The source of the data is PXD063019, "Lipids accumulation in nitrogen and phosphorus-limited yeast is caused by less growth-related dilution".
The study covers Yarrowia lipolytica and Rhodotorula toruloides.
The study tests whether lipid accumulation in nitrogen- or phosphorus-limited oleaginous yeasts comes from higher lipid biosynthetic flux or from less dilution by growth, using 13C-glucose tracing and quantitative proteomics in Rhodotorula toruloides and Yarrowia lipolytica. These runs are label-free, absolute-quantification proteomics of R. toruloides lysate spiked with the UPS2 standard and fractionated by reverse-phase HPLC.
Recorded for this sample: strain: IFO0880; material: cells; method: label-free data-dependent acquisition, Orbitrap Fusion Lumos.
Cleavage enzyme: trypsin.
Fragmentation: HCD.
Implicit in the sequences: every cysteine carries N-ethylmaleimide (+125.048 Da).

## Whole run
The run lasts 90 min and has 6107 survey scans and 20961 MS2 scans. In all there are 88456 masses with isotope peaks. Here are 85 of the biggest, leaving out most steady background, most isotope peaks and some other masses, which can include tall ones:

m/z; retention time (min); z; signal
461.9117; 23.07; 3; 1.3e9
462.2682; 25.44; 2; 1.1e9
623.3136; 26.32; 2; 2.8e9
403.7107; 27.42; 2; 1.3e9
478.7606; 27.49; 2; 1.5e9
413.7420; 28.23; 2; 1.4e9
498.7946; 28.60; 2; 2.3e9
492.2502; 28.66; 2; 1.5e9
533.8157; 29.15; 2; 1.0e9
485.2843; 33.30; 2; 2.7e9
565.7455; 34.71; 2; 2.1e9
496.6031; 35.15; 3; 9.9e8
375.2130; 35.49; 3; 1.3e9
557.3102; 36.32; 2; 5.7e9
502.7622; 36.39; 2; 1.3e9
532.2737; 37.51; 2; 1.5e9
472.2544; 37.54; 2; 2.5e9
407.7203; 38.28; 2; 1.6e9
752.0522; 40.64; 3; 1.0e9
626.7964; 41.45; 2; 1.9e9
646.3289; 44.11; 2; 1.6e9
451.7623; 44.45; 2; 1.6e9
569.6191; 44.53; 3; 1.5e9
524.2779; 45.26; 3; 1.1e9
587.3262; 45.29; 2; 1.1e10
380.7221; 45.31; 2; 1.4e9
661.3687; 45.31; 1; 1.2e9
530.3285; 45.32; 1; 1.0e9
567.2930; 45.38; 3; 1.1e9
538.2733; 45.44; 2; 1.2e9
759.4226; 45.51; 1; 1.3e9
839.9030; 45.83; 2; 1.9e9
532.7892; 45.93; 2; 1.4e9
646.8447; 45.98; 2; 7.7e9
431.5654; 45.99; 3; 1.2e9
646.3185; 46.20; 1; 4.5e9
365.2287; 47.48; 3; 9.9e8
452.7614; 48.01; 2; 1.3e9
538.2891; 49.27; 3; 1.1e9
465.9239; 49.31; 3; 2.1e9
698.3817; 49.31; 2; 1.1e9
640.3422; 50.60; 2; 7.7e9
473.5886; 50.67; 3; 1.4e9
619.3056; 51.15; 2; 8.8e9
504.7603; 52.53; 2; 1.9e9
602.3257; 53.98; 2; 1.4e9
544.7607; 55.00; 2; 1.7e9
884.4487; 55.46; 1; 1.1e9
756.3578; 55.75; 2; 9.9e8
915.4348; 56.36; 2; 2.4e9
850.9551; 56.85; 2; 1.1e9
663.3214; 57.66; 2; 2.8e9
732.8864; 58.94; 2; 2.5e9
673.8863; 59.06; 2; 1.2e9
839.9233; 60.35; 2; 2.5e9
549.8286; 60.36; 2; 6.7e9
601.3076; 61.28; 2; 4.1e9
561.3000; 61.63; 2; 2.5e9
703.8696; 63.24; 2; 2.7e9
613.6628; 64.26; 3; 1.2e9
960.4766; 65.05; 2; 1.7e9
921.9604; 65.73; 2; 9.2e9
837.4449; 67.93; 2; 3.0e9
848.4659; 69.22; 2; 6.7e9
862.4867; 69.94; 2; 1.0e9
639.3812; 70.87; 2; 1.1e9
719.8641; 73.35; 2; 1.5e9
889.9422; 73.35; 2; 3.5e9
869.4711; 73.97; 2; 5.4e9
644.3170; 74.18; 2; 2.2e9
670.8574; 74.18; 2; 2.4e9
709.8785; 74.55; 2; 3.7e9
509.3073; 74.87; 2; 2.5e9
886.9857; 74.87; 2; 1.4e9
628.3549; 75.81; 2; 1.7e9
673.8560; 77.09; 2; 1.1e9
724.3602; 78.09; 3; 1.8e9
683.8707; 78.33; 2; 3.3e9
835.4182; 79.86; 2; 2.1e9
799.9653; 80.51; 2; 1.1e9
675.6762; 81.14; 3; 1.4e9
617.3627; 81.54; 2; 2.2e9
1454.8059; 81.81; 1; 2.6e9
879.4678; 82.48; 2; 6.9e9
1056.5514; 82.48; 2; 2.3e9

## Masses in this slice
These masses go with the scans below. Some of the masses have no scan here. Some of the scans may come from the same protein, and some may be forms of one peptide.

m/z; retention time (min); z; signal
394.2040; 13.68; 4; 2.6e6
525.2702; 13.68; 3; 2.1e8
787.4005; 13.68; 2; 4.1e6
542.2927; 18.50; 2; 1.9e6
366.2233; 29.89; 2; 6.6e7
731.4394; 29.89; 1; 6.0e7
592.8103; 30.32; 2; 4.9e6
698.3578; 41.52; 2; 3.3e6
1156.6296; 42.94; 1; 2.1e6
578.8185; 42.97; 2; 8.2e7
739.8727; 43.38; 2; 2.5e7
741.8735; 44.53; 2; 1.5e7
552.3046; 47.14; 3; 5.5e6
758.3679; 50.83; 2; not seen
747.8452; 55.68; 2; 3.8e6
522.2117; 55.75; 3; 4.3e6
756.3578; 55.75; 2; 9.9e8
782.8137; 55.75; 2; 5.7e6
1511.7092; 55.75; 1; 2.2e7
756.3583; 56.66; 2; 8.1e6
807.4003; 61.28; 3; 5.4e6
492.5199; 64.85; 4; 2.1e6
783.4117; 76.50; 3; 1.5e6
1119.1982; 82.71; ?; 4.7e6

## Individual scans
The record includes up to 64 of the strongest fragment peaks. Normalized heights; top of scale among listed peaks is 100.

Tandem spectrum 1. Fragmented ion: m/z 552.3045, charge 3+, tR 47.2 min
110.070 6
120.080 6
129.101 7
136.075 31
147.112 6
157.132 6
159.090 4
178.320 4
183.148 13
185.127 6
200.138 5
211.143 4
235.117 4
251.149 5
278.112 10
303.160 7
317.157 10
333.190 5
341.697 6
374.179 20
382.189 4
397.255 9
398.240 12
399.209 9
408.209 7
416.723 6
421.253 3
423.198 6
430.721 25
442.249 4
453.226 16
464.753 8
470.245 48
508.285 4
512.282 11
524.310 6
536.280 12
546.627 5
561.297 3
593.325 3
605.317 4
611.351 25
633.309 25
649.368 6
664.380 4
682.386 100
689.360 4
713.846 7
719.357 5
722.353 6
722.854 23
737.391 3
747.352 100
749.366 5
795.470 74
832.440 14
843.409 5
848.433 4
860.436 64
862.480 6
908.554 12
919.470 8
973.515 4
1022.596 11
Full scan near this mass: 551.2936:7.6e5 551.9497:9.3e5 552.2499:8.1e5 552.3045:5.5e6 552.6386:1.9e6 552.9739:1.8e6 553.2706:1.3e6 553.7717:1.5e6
Peak assignments:
  147.112 y1
  397.255 y3
  512.282 y4
  611.351 y5
  682.386 y6
  341.697 y6²⁺
  795.470 y7
  398.240 y7²⁺
  908.554 y8
  1022.596 y9
  399.209 b4
  470.245 b5
  633.309 b6
  317.157 b6²⁺
  747.352 b7
  374.179 b7²⁺
  860.436 b8
  430.721 b8²⁺
  973.515 b9
  129.101 y1-H2O
  664.380 y6-H2O
  843.409 b8-NH3
  442.249 a5
  605.317 a6
  719.357 a7
  832.440 a8
  546.627 p-NH3³⁺
  157.132 internal IA-CO
  185.127 internal IA
  251.149 internal HL
  278.112 internal YN
  423.198 internal AVDH
  110.070 immonium H
  136.075 immonium Y
Best match: RGGQAYNIIAVDHLK, very strong, 99%
From: Secreted protein (AAT19DRAFT_9584, A0A2T0A2M5)

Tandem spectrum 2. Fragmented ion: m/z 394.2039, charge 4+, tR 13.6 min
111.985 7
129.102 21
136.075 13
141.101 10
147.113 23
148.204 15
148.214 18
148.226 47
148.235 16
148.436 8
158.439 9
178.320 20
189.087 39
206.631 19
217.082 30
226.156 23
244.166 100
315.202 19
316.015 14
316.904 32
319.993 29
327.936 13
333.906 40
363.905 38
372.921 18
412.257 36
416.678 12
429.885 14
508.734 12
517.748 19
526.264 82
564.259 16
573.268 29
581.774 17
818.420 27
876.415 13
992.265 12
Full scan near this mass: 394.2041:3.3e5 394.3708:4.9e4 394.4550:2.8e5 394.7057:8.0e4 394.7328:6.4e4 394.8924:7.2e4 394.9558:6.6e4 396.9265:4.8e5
Peak assignments:
  147.113 y1
  244.166 y2
  315.202 y3
  412.257 y4
  206.631 y4²⁺
  217.082 b2
  876.415 b7
  517.748 b9²⁺
  581.774 b10²⁺
  129.102 y1-H2O
  226.156 y2-H2O
  573.268 b10-NH3²⁺
  189.087 a2
  136.075 immonium Y
Best match: SEYRKPDSAQPAPK, very strong, 99%
From: dihydrolipoyllysine-residue succinyltransferase (AAT19DRAFT_12116, A0A2T0AFC5)

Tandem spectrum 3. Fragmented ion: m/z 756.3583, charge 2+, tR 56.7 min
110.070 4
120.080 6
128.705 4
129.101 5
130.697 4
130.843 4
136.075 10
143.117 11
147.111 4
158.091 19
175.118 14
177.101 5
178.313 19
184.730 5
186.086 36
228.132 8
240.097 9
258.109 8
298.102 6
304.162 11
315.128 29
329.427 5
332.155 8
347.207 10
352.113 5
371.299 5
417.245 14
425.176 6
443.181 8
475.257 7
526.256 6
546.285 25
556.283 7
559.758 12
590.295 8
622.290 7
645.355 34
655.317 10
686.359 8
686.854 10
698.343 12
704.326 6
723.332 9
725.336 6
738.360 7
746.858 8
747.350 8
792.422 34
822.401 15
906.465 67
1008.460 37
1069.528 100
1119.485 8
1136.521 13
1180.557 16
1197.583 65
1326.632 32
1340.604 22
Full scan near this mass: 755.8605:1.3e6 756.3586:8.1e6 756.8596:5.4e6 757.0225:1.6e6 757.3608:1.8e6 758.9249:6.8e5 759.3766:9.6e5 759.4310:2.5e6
Peak assignments:
  175.118 y1
  304.162 y2
  417.245 y3
  546.285 y4
  645.355 y5
  792.422 y6
  906.465 y7
  1069.528 y8
  1197.583 y9
  1326.632 y10
  186.086 b2
  315.128 b3
  443.181 b4
  526.256 y8-H2O²⁺
  1180.557 y9-NH3
  590.295 y9-H2O²⁺
  298.102 b3-NH3
  425.176 b4-H2O
  158.091 a2
  747.350 p-H2O²⁺
  240.097 internal EQ-H2O
  258.109 internal EQ
  120.080 immonium F
  136.075 immonium Y
Best match: NAEQYNFVEIER, very strong, 99%
From: dihydrolipoyllysine-residue succinyltransferase (AAT19DRAFT_12116, A0A2T0AFC5)

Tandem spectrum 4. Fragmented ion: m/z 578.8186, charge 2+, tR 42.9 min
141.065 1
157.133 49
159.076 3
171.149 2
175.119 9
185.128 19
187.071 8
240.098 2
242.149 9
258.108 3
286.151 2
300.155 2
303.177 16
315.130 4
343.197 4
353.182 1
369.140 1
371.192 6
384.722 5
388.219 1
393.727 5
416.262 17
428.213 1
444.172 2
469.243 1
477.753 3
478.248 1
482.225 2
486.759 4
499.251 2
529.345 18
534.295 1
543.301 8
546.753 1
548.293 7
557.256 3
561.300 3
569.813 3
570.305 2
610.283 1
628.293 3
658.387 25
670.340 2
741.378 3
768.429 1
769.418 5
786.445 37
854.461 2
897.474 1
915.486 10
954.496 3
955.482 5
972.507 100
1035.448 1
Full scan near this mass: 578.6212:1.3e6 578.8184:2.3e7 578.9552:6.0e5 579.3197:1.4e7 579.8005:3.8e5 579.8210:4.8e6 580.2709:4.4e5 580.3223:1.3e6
Peak assignments:
  175.119 y1
  303.177 y2
  416.262 y3
  529.345 y4
  658.387 y5
  786.445 y6
  393.727 y6²⁺
  915.486 y7
  972.507 y8
  486.759 y8²⁺
  543.301 y9²⁺
  185.128 b2
  242.149 b3
  371.192 b4
  499.251 b5
  628.293 b6
  741.378 b7
  854.461 b8
  286.151 y2-NH3
  768.429 y6-H2O
  769.418 y6-NH3
  384.722 y6-H2O²⁺
  897.474 y7-H2O
  954.496 y8-H2O
  955.482 y8-NH3
  477.753 y8-H2O²⁺
  478.248 y8-NH3²⁺
  534.295 y9-H2O²⁺
  353.182 b4-H2O
  482.225 b5-NH3
  610.283 b6-H2O
  157.133 a2
  343.197 a4
  569.813 p-H2O²⁺
  570.305 p-NH3²⁺
  159.076 internal GE-CO
  187.071 internal GE
  240.098 internal EQ-H2O
  258.108 internal EQ
  300.155 internal LGE
  315.130 internal GEQ
  428.213 internal LGEQ
  444.172 internal GEQE
Best match: ALGEQELIQR, very strong, 99%
From: BY PROTMAP: gi|472588379|gb|EMS25851.1| D-3-phosphoglycerate dehydrogenase [Rhodosporidium toruloides NP11] gi|647396169|emb|CDR38192.1| RHTO0S03e05512g1_1 [Rhodosporidium toruloides] (FGENESH: predicted gene_1.640, A0A0K3C567)

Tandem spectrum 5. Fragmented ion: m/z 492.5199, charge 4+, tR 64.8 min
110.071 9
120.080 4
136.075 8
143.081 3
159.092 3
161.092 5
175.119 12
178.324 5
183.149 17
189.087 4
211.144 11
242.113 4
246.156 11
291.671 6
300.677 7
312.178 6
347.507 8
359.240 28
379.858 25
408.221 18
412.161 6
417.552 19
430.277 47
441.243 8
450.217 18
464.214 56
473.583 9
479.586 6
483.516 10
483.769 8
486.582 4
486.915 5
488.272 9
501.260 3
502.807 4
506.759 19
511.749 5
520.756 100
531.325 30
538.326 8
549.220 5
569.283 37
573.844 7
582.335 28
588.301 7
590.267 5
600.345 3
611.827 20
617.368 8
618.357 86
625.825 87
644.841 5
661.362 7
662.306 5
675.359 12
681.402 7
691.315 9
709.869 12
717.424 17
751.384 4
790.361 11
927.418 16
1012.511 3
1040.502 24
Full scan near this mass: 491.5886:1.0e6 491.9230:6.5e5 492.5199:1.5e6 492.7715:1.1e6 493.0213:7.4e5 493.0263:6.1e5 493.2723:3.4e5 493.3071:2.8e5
Peak assignments:
  175.119 y1
  312.178 y2
  590.267 y4
  691.315 y5
  582.335 b11²⁺
  110.071 immonium H
  136.075 immonium Y
Best match: [-17.0265]-QIVVRPVM[+15.9949]VAALTYDHR, weak, 45%
From: dihydrolipoyllysine-residue succinyltransferase (AAT19DRAFT_12116, A0A2T0AFC5), if the peptide is right

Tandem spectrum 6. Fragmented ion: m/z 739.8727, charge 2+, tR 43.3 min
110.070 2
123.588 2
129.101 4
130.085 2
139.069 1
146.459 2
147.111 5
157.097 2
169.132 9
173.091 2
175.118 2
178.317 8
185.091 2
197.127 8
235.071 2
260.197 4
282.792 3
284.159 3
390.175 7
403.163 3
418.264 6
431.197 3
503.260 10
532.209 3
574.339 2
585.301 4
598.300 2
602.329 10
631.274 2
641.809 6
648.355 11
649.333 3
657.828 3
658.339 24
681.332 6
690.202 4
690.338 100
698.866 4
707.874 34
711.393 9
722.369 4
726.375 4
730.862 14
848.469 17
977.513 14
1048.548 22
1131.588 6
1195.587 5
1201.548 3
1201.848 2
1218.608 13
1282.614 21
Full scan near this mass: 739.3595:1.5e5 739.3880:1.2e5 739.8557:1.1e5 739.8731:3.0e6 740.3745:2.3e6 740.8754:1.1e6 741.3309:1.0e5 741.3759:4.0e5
Peak assignments:
  147.111 y1
  260.197 y2
  418.264 y4
  648.355 y6
  848.469 y8
  977.513 y9
  1048.548 y10
  1195.587 y11
  598.300 y11²⁺
  1282.614 y12
  641.809 y12²⁺
  690.338 y13²⁺
  197.127 b2
  284.159 b3
  431.197 b4
  631.274 b6
  129.101 y1-H2O
  130.085 y1-NH3
  1131.588 y11-CH4SO
  658.339 y13-CH4SO²⁺
  681.332 y13-H2O²⁺
  1201.548 b12-H2O
  169.132 a2
  707.874 p-CH4SO²⁺
  730.862 p-H2O²⁺
  157.097 internal PS-CO
  185.091 internal PS
  403.163 internal PSM[+15.9949]A
  532.209 internal PSM[+15.9949]AE
Best match: VPSM[+15.9949]AESITEGTLK, very strong, 99%
From: dihydrolipoyllysine-residue succinyltransferase (AAT19DRAFT_12116, A0A2T0AFC5)

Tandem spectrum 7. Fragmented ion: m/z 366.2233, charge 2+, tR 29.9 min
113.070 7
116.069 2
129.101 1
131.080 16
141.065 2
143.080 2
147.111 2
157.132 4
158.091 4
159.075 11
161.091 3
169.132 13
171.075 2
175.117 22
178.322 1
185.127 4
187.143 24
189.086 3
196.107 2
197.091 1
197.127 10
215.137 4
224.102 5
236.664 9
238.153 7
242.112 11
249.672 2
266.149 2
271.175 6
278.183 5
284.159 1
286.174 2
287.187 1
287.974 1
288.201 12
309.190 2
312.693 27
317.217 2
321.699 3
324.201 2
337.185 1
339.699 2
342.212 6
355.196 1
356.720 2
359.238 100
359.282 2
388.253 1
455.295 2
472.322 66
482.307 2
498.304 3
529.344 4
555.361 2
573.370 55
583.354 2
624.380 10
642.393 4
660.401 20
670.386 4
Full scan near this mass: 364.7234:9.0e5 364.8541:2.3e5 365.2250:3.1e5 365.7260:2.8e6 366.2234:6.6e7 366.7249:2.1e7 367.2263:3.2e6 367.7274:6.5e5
Peak assignments:
  175.117 y1
  288.201 y2
  359.238 y3
  472.322 y4
  236.664 y4²⁺
  573.370 y5
  287.187 y5²⁺
  660.401 y6
  159.075 b2
  158.091 y1-NH3
  271.175 y2-NH3
  342.212 y3-NH3
  455.295 y4-NH3
  555.361 y5-H2O
  278.183 y5-H2O²⁺
  642.393 y6-H2O
  321.699 y6-H2O²⁺
  141.065 b2-H2O
  242.112 b3-H2O
  355.196 b4-H2O
  131.080 a2
  157.132 internal IA-CO
  161.091 internal ST-CO
  171.075 internal ST-H2O
  185.127 internal IA
  187.143 internal TI-CO
  189.086 internal ST
  197.127 internal TI-H2O
  215.137 internal TI
  286.174 internal TIA
Best match: ASTIALR, very strong, 99%
From: dihydrolipoyllysine-residue succinyltransferase (AAT19DRAFT_12116, A0A2T0AFC5)

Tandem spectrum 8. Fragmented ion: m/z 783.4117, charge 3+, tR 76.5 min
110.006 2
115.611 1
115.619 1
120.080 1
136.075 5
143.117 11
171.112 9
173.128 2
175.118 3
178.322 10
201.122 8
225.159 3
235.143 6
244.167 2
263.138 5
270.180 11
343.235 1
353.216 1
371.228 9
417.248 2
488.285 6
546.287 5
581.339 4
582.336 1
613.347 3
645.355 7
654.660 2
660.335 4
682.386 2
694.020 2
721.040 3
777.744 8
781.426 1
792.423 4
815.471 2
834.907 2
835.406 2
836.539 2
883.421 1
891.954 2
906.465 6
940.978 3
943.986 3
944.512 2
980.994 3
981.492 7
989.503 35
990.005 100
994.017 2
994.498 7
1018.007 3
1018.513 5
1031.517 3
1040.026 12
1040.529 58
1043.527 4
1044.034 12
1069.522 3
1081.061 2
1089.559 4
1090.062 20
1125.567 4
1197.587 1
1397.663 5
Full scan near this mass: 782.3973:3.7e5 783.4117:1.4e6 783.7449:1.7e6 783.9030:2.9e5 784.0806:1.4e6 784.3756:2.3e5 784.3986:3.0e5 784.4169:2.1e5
Against scan 3, the neutral mass is about 836.51 Da heavier. Recurring here: scan 3's y1, y3, y4, y5, y6, y7, y8 and y9.
Peak assignments:
  175.118 y1
  417.248 y3
  546.287 y4
  645.355 y5
  792.423 y6
  906.465 y7
  1069.522 y8
  1197.587 y9
  1397.663 y11
  834.907 y13²⁺
  940.978 y15²⁺
  989.503 y16²⁺
  1040.026 y17²⁺
  1089.559 y18²⁺
  171.112 b2
  270.180 b3
  371.228 b4
  836.539 b8
  980.994 y16-NH3²⁺
  1031.517 y17-NH3²⁺
  353.216 b4-H2O
  143.117 a2
  343.235 a4
  581.339 internal PVLRN[+0.9840]
  120.080 immonium F
  136.075 immonium Y
  835.406 y13²⁺ iso1
  981.492 y16-NH3²⁺ iso1
Best match: GLVTPVLRN[+0.9840]AEQYNFVEIER, strong, 95%
From: dihydrolipoyllysine-residue succinyltransferase (AAT19DRAFT_12116, A0A2T0AFC5)

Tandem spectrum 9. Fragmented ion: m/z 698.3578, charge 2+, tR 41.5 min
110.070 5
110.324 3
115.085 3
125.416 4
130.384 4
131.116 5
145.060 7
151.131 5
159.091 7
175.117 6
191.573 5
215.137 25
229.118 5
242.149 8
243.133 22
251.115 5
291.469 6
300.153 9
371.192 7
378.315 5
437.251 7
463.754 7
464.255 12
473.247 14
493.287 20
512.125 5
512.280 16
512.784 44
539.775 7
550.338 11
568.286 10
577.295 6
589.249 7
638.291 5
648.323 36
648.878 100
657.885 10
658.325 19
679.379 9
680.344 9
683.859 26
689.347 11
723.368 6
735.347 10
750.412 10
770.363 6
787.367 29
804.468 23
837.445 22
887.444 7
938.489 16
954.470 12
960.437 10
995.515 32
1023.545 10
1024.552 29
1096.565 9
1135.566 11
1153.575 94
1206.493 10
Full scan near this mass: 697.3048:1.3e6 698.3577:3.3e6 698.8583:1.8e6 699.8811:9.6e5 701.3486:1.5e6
Peak assignments:
  175.117 y1
  437.251 y3
  550.338 y4
  679.379 y5
  750.412 y6
  837.445 y7
  938.489 y8
  995.515 y9
  1096.565 y10
  1153.575 y11
  577.295 y11²⁺
  243.133 b2
  300.153 b3
  539.775 y10-H2O²⁺
  1135.566 y11-H2O
  568.286 y11-H2O²⁺
  215.137 a2
  689.347 p-H2O²⁺
Best match: IEGTGTSAEIVYR, very strong, 99%
From: dihydrolipoyllysine-residue succinyltransferase (AAT19DRAFT_12116, A0A2T0AFC5)

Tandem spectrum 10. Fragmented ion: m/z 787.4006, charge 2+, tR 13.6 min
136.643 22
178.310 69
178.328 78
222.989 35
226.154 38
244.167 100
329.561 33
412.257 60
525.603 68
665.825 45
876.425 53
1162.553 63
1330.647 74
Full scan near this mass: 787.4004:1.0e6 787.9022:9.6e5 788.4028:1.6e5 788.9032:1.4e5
Same neutral mass as scan 2, in a different charge state and at about the same time. Recurring here: that scan's b7, y2 and y4.
Peak assignments:
  244.167 y2
  412.257 y4
  876.425 b7
  1162.553 b10
  1330.647 b12
  665.825 b12²⁺
  226.154 y2-H2O
Best match: SEYRKPDSAQPAPK, weak, 60%
From: dihydrolipoyllysine-residue succinyltransferase (AAT19DRAFT_12116, A0A2T0AFC5), if the peptide is right

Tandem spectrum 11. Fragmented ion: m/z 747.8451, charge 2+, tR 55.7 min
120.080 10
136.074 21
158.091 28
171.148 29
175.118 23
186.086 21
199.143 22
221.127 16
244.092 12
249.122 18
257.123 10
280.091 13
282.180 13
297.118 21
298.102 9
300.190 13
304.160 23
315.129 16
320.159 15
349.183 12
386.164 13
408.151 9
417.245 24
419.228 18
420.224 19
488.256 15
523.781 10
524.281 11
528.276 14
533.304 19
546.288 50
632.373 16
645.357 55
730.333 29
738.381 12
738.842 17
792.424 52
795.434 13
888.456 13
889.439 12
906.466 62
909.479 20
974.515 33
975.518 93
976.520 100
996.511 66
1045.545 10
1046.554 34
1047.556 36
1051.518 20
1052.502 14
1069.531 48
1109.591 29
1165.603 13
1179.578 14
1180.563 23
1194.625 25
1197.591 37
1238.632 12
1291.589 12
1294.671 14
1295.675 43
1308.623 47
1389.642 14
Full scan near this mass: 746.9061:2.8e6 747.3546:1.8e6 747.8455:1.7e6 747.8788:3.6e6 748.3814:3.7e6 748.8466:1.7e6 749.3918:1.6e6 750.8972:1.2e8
Peak assignments:
  175.118 y1
  304.160 y2
  417.245 y3
  546.288 y4
  645.357 y5
  792.424 y6
  906.466 y7
  1069.531 y8
  1180.563 y9
  186.086 b2
  315.129 b3
  528.276 y4-H2O
  888.456 y7-H2O
  889.439 y7-NH3
  1051.518 y8-H2O
  1052.502 y8-NH3
  1291.589 y10-H2O
  297.118 b3-H2O
  298.102 b3-NH3
  408.151 b4-H2O
  158.091 a2
  738.842 p-H2O²⁺
  120.080 immonium F
  136.074 immonium Y
Best match: NAEQ[-17.0265]YNFVEIER, weak, 45% or N[-17.0265]AEQYNFVEIER, very weak, 15%
The site of the modification is ambiguous.
From: dihydrolipoyllysine-residue succinyltransferase (AAT19DRAFT_12116, A0A2T0AFC5), if the peptide is right

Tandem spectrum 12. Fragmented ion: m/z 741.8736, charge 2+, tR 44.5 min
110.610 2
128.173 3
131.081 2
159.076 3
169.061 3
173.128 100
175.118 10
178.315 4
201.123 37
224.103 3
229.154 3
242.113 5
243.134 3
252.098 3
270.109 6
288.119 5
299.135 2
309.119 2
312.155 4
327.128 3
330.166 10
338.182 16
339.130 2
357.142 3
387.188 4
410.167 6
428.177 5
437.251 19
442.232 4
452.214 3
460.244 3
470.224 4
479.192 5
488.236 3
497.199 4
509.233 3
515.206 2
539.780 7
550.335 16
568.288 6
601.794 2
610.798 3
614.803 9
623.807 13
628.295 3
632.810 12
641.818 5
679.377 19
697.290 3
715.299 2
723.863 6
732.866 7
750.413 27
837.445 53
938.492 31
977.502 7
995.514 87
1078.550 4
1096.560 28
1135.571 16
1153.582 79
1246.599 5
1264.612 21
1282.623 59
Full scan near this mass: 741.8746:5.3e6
Compared with scan 9, this peptide measures about 87.03 Da heavier. The peaks in common include that scan's y4, y5, y6, y7, y8, y9, y10 and y11. Shifted by that mass: that scan's b2 to 330.166 (b3 here), b3 to 387.188 (b4 here).
Peak assignments:
  175.118 y1
  338.182 y2
  437.251 y3
  550.335 y4
  679.377 y5
  750.413 y6
  837.445 y7
  938.492 y8
  995.514 y9
  1096.560 y10
  1153.582 y11
  1282.623 y12
  641.818 y12²⁺
  201.123 b2
  330.166 b3
  387.188 b4
  488.236 b5
  977.502 y9-H2O
  1078.550 y10-H2O
  539.780 y10-H2O²⁺
  1135.571 y11-H2O
  568.288 y11-H2O²⁺
  1264.612 y12-H2O
  632.810 y12-H2O²⁺
  312.155 b3-H2O
  470.224 b5-H2O
  628.295 b7-H2O
  173.128 a2
  732.866 p-H2O²⁺
  131.081 internal GT-CO
  159.076 internal GT
  243.134 internal IE
  270.109 internal EGT-H2O
  288.119 internal EGT
Best match: SIEGTGTSAEIVYR, very strong, 99%
From: dihydrolipoyllysine-residue succinyltransferase (AAT19DRAFT_12116, A0A2T0AFC5)

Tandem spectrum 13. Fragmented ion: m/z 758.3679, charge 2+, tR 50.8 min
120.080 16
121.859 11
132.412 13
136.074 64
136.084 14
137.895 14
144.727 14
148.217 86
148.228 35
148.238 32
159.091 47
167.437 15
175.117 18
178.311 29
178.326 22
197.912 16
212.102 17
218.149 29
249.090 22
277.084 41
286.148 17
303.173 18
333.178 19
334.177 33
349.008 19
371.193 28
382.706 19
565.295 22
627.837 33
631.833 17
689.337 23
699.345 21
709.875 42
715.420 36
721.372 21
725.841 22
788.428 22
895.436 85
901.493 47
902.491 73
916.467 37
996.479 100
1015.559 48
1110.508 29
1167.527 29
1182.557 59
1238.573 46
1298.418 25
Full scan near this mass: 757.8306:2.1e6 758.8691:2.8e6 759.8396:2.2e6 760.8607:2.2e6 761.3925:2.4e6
Peak assignments:
  218.149 y2
  333.178 y3
  721.372 y7
  895.436 y9
  996.479 y10
  1182.557 y11
  334.177 b3
  136.074 immonium Y
  159.091 immonium W
Best match: LGYWTSSSSTIDAK, strong, 90%
From: Secreted protein (AAT19DRAFT_9584, A0A2T0A2M5)

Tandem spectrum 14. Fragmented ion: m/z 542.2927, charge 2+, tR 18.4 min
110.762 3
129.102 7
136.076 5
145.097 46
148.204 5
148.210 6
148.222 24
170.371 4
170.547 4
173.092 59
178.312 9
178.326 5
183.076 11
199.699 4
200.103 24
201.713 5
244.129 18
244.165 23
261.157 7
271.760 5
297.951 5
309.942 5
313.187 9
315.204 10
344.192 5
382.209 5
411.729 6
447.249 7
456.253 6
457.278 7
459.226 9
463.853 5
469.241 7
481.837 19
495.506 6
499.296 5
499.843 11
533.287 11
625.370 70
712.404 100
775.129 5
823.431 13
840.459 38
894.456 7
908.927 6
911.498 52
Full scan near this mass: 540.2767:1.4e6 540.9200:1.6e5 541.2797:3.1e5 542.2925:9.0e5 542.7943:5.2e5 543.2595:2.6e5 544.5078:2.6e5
Peak assignments:
  244.165 y2
  315.204 y3
  457.278 y5
  625.370 y7
  313.187 y7²⁺
  712.404 y8
  840.459 y9
  911.498 y10
  456.253 y10²⁺
  173.092 b2
  244.129 b3
  459.226 b5
  129.102 y1-H2O
  823.431 y9-NH3
  411.729 y9-H2O²⁺
  894.456 y10-NH3
  447.249 y10-H2O²⁺
  145.097 a2
  533.287 p-H2O²⁺
  200.103 internal AQ
  382.209 internal PAAAA
Best match: TAAQSPAAAAPK, very strong, 99%
From: dihydrolipoyllysine-residue succinyltransferase (AAT19DRAFT_12116, A0A2T0AFC5)

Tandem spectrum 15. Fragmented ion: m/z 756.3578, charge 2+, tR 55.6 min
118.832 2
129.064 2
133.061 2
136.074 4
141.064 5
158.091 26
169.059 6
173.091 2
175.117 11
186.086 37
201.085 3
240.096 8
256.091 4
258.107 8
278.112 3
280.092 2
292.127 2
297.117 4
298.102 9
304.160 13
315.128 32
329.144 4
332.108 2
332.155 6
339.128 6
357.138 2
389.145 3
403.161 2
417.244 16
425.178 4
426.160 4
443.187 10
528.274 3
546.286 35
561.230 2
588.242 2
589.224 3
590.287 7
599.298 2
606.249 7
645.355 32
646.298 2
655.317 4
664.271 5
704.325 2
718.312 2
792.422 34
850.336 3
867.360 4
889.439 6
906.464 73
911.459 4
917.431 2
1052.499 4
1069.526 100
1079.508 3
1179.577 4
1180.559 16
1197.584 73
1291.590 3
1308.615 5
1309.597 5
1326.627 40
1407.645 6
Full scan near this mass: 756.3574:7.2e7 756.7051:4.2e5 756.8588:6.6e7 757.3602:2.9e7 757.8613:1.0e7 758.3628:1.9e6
Same precursor as scan 3. Shared peaks include scan 3's y3, y4, y5, y6, y7, y8, y9 and y10.
Peak assignments:
  175.117 y1
  304.160 y2
  417.244 y3
  546.286 y4
  645.355 y5
  792.422 y6
  906.464 y7
  1069.526 y8
  1197.584 y9
  599.298 y9²⁺
  1326.627 y10
  186.086 b2
  315.128 b3
  443.187 b4
  606.249 b5
  867.360 b7
  528.274 y4-H2O
  889.439 y7-NH3
  1052.499 y8-NH3
  1179.577 y9-H2O
  1180.559 y9-NH3
  590.287 y9-H2O²⁺
  1308.615 y10-H2O
  1309.597 y10-NH3
  169.059 b2-NH3
  297.117 b3-H2O
  298.102 b3-NH3
  425.178 b4-H2O
  426.160 b4-NH3
  588.242 b5-H2O
  589.224 b5-NH3
  850.336 b7-NH3
  158.091 a2
  173.091 internal AE-CO
  201.085 internal AE
  240.096 internal EQ-H2O
  258.107 internal EQ
  278.112 internal YN
  292.127 internal QY
  329.144 internal AEQ
  136.074 immonium Y
Best match: NAEQYNFVEIER, very strong, 99%
From: dihydrolipoyllysine-residue succinyltransferase (AAT19DRAFT_12116, A0A2T0AFC5)

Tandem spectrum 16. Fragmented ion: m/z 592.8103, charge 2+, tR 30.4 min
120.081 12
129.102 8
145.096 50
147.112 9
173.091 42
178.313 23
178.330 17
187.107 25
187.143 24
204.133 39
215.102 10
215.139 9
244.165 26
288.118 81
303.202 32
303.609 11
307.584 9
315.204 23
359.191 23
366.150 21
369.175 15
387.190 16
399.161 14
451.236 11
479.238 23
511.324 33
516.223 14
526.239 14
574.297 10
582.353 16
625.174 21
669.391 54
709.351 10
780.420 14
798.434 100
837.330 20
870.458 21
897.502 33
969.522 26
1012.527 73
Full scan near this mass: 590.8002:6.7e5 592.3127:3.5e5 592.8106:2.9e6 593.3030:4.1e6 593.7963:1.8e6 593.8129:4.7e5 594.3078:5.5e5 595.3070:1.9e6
Peak assignments:
  147.112 y1
  244.165 y2
  315.204 y3
  511.324 y5
  669.391 y7
  798.434 y8
  897.502 y9
  1012.527 y10
  173.091 b2
  288.118 b3
  387.190 b4
  516.223 b5
  129.102 y1-H2O
  780.420 y8-H2O
  369.175 b4-H2O
  145.096 a2
  359.191 a4
  187.107 internal DV-CO
  215.102 internal DV
Best match: TADVESAPVAPK, strong, 90%

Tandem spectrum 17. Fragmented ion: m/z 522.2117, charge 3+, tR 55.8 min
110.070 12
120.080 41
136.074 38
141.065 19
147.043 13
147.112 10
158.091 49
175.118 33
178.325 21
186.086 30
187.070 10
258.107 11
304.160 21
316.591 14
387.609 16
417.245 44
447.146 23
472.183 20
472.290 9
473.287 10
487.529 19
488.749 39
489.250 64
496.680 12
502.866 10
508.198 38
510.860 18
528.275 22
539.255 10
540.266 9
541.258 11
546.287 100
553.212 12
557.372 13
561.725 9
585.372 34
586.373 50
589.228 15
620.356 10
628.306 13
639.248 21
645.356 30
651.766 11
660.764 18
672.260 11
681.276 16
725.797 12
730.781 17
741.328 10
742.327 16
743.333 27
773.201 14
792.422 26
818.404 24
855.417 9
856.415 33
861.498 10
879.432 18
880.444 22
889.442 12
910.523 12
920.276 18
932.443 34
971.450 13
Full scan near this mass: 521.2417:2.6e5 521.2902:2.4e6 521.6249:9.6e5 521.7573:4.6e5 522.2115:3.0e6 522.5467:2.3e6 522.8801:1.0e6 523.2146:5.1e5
Against scan 3, the neutral mass is about 52.91 Da heavier. Recurring here: that scan's b2, y1, y2, y3, y4, y5 and y6.
Peak assignments:
  175.118 y1
  304.160 y2
  417.245 y3
  546.287 y4
  645.356 y5
  792.422 y6
  725.797 y11²⁺
  186.086 b2
  773.201 b6
  920.276 b7
  528.275 y4-H2O
  889.442 y7-NH3
  681.276 y10-H2O²⁺
  158.091 a2
  120.080 immonium F
  136.074 immonium Y
Best match: NAEQYNFVEIER + an iron(III) ion in place of three protons (+52.911 Da) (site open), strong, 90%
From: dihydrolipoyllysine-residue succinyltransferase (AAT19DRAFT_12116, A0A2T0AFC5)

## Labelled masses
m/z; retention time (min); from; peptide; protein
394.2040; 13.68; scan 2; SEYRKPDSAQPAPK; dihydrolipoyllysine-residue succinyltransferase (A0A2T0AFC5)
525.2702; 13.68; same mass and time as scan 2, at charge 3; SEYRKPDSAQPAPK; dihydrolipoyllysine-residue succinyltransferase (A0A2T0AFC5)
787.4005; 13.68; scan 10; SEYRKPDSAQPAPK (uncertain); dihydrolipoyllysine-residue succinyltransferase (A0A2T0AFC5), if the peptide is right
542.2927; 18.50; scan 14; TAAQSPAAAAPK; dihydrolipoyllysine-residue succinyltransferase (A0A2T0AFC5)
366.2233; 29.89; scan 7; ASTIALR; dihydrolipoyllysine-residue succinyltransferase (A0A2T0AFC5)
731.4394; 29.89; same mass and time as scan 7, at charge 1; ASTIALR; dihydrolipoyllysine-residue succinyltransferase (A0A2T0AFC5)
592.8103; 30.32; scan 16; TADVESAPVAPK; -
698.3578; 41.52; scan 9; IEGTGTSAEIVYR; dihydrolipoyllysine-residue succinyltransferase (A0A2T0AFC5)
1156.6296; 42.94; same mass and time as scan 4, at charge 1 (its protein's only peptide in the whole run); ALGEQELIQR; BY PROTMAP: gi|472588379|gb|EMS25851.1| D-3-phosphoglycerate dehydrogenase [Rhodosporidium toruloides NP11] gi|647396169|emb|CDR38192.1| RHTO0S03e05512g1_1 [Rhodosporidium toruloides] (A0A0K3C567) (rests on one peptide)
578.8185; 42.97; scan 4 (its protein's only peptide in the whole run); ALGEQELIQR; BY PROTMAP: gi|472588379|gb|EMS25851.1| D-3-phosphoglycerate dehydrogenase [Rhodosporidium toruloides NP11] gi|647396169|emb|CDR38192.1| RHTO0S03e05512g1_1 [Rhodosporidium toruloides] (A0A0K3C567) (rests on one peptide)
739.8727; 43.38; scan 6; VPSM[+15.9949]AESITEGTLK; dihydrolipoyllysine-residue succinyltransferase (A0A2T0AFC5)
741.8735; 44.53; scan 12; SIEGTGTSAEIVYR; dihydrolipoyllysine-residue succinyltransferase (A0A2T0AFC5)
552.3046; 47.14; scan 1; RGGQAYNIIAVDHLK; Secreted protein (A0A2T0A2M5)
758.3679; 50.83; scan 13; LGYWTSSSSTIDAK; Secreted protein (A0A2T0A2M5)
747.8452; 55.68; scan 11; NAEQ[-17.0265]YNFVEIER (only a guess); dihydrolipoyllysine-residue succinyltransferase (A0A2T0AFC5), if the peptide is right
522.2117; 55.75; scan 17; NAEQYNFVEIER plus an iron(III) ion in place of three protons (+52.911 Da), site not determined; dihydrolipoyllysine-residue succinyltransferase (A0A2T0AFC5)
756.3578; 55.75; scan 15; NAEQYNFVEIER; dihydrolipoyllysine-residue succinyltransferase (A0A2T0AFC5)
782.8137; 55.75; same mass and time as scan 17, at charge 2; NAEQYNFVEIER with an iron(III) ion in place of three protons (+52.911 Da); the site is not settled; dihydrolipoyllysine-residue succinyltransferase (A0A2T0AFC5)
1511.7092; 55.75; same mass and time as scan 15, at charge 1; NAEQYNFVEIER; dihydrolipoyllysine-residue succinyltransferase (A0A2T0AFC5)
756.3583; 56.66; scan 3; NAEQYNFVEIER; dihydrolipoyllysine-residue succinyltransferase (A0A2T0AFC5)
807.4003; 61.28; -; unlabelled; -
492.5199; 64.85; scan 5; [-17.0265]-QIVVRPVM[+15.9949]VAALTYDHR (only a guess); dihydrolipoyllysine-residue succinyltransferase (A0A2T0AFC5), if the peptide is right
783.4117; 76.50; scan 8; GLVTPVLRN[+0.9840]AEQYNFVEIER; dihydrolipoyllysine-residue succinyltransferase (A0A2T0AFC5)
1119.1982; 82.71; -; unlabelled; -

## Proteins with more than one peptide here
- Scans 1 and 13: 2 peptides of Secreted protein (AAT19DRAFT_9584, A0A2T0A2M5). These scans cover residues 211-224 and 294-308 of its 376 residues.
- Scans 2, 3, 6, 7, 8, 9, 12, 14, 15 and 17: 8 peptides of dihydrolipoyllysine-residue succinyltransferase (AAT19DRAFT_12116, A0A2T0AFC5). These scans cover residues 51-64, 170-183, 195-206, 276-282, 290-303 and 317-336 of its 445 residues. Scans 5, 10 and 11 may belong here too.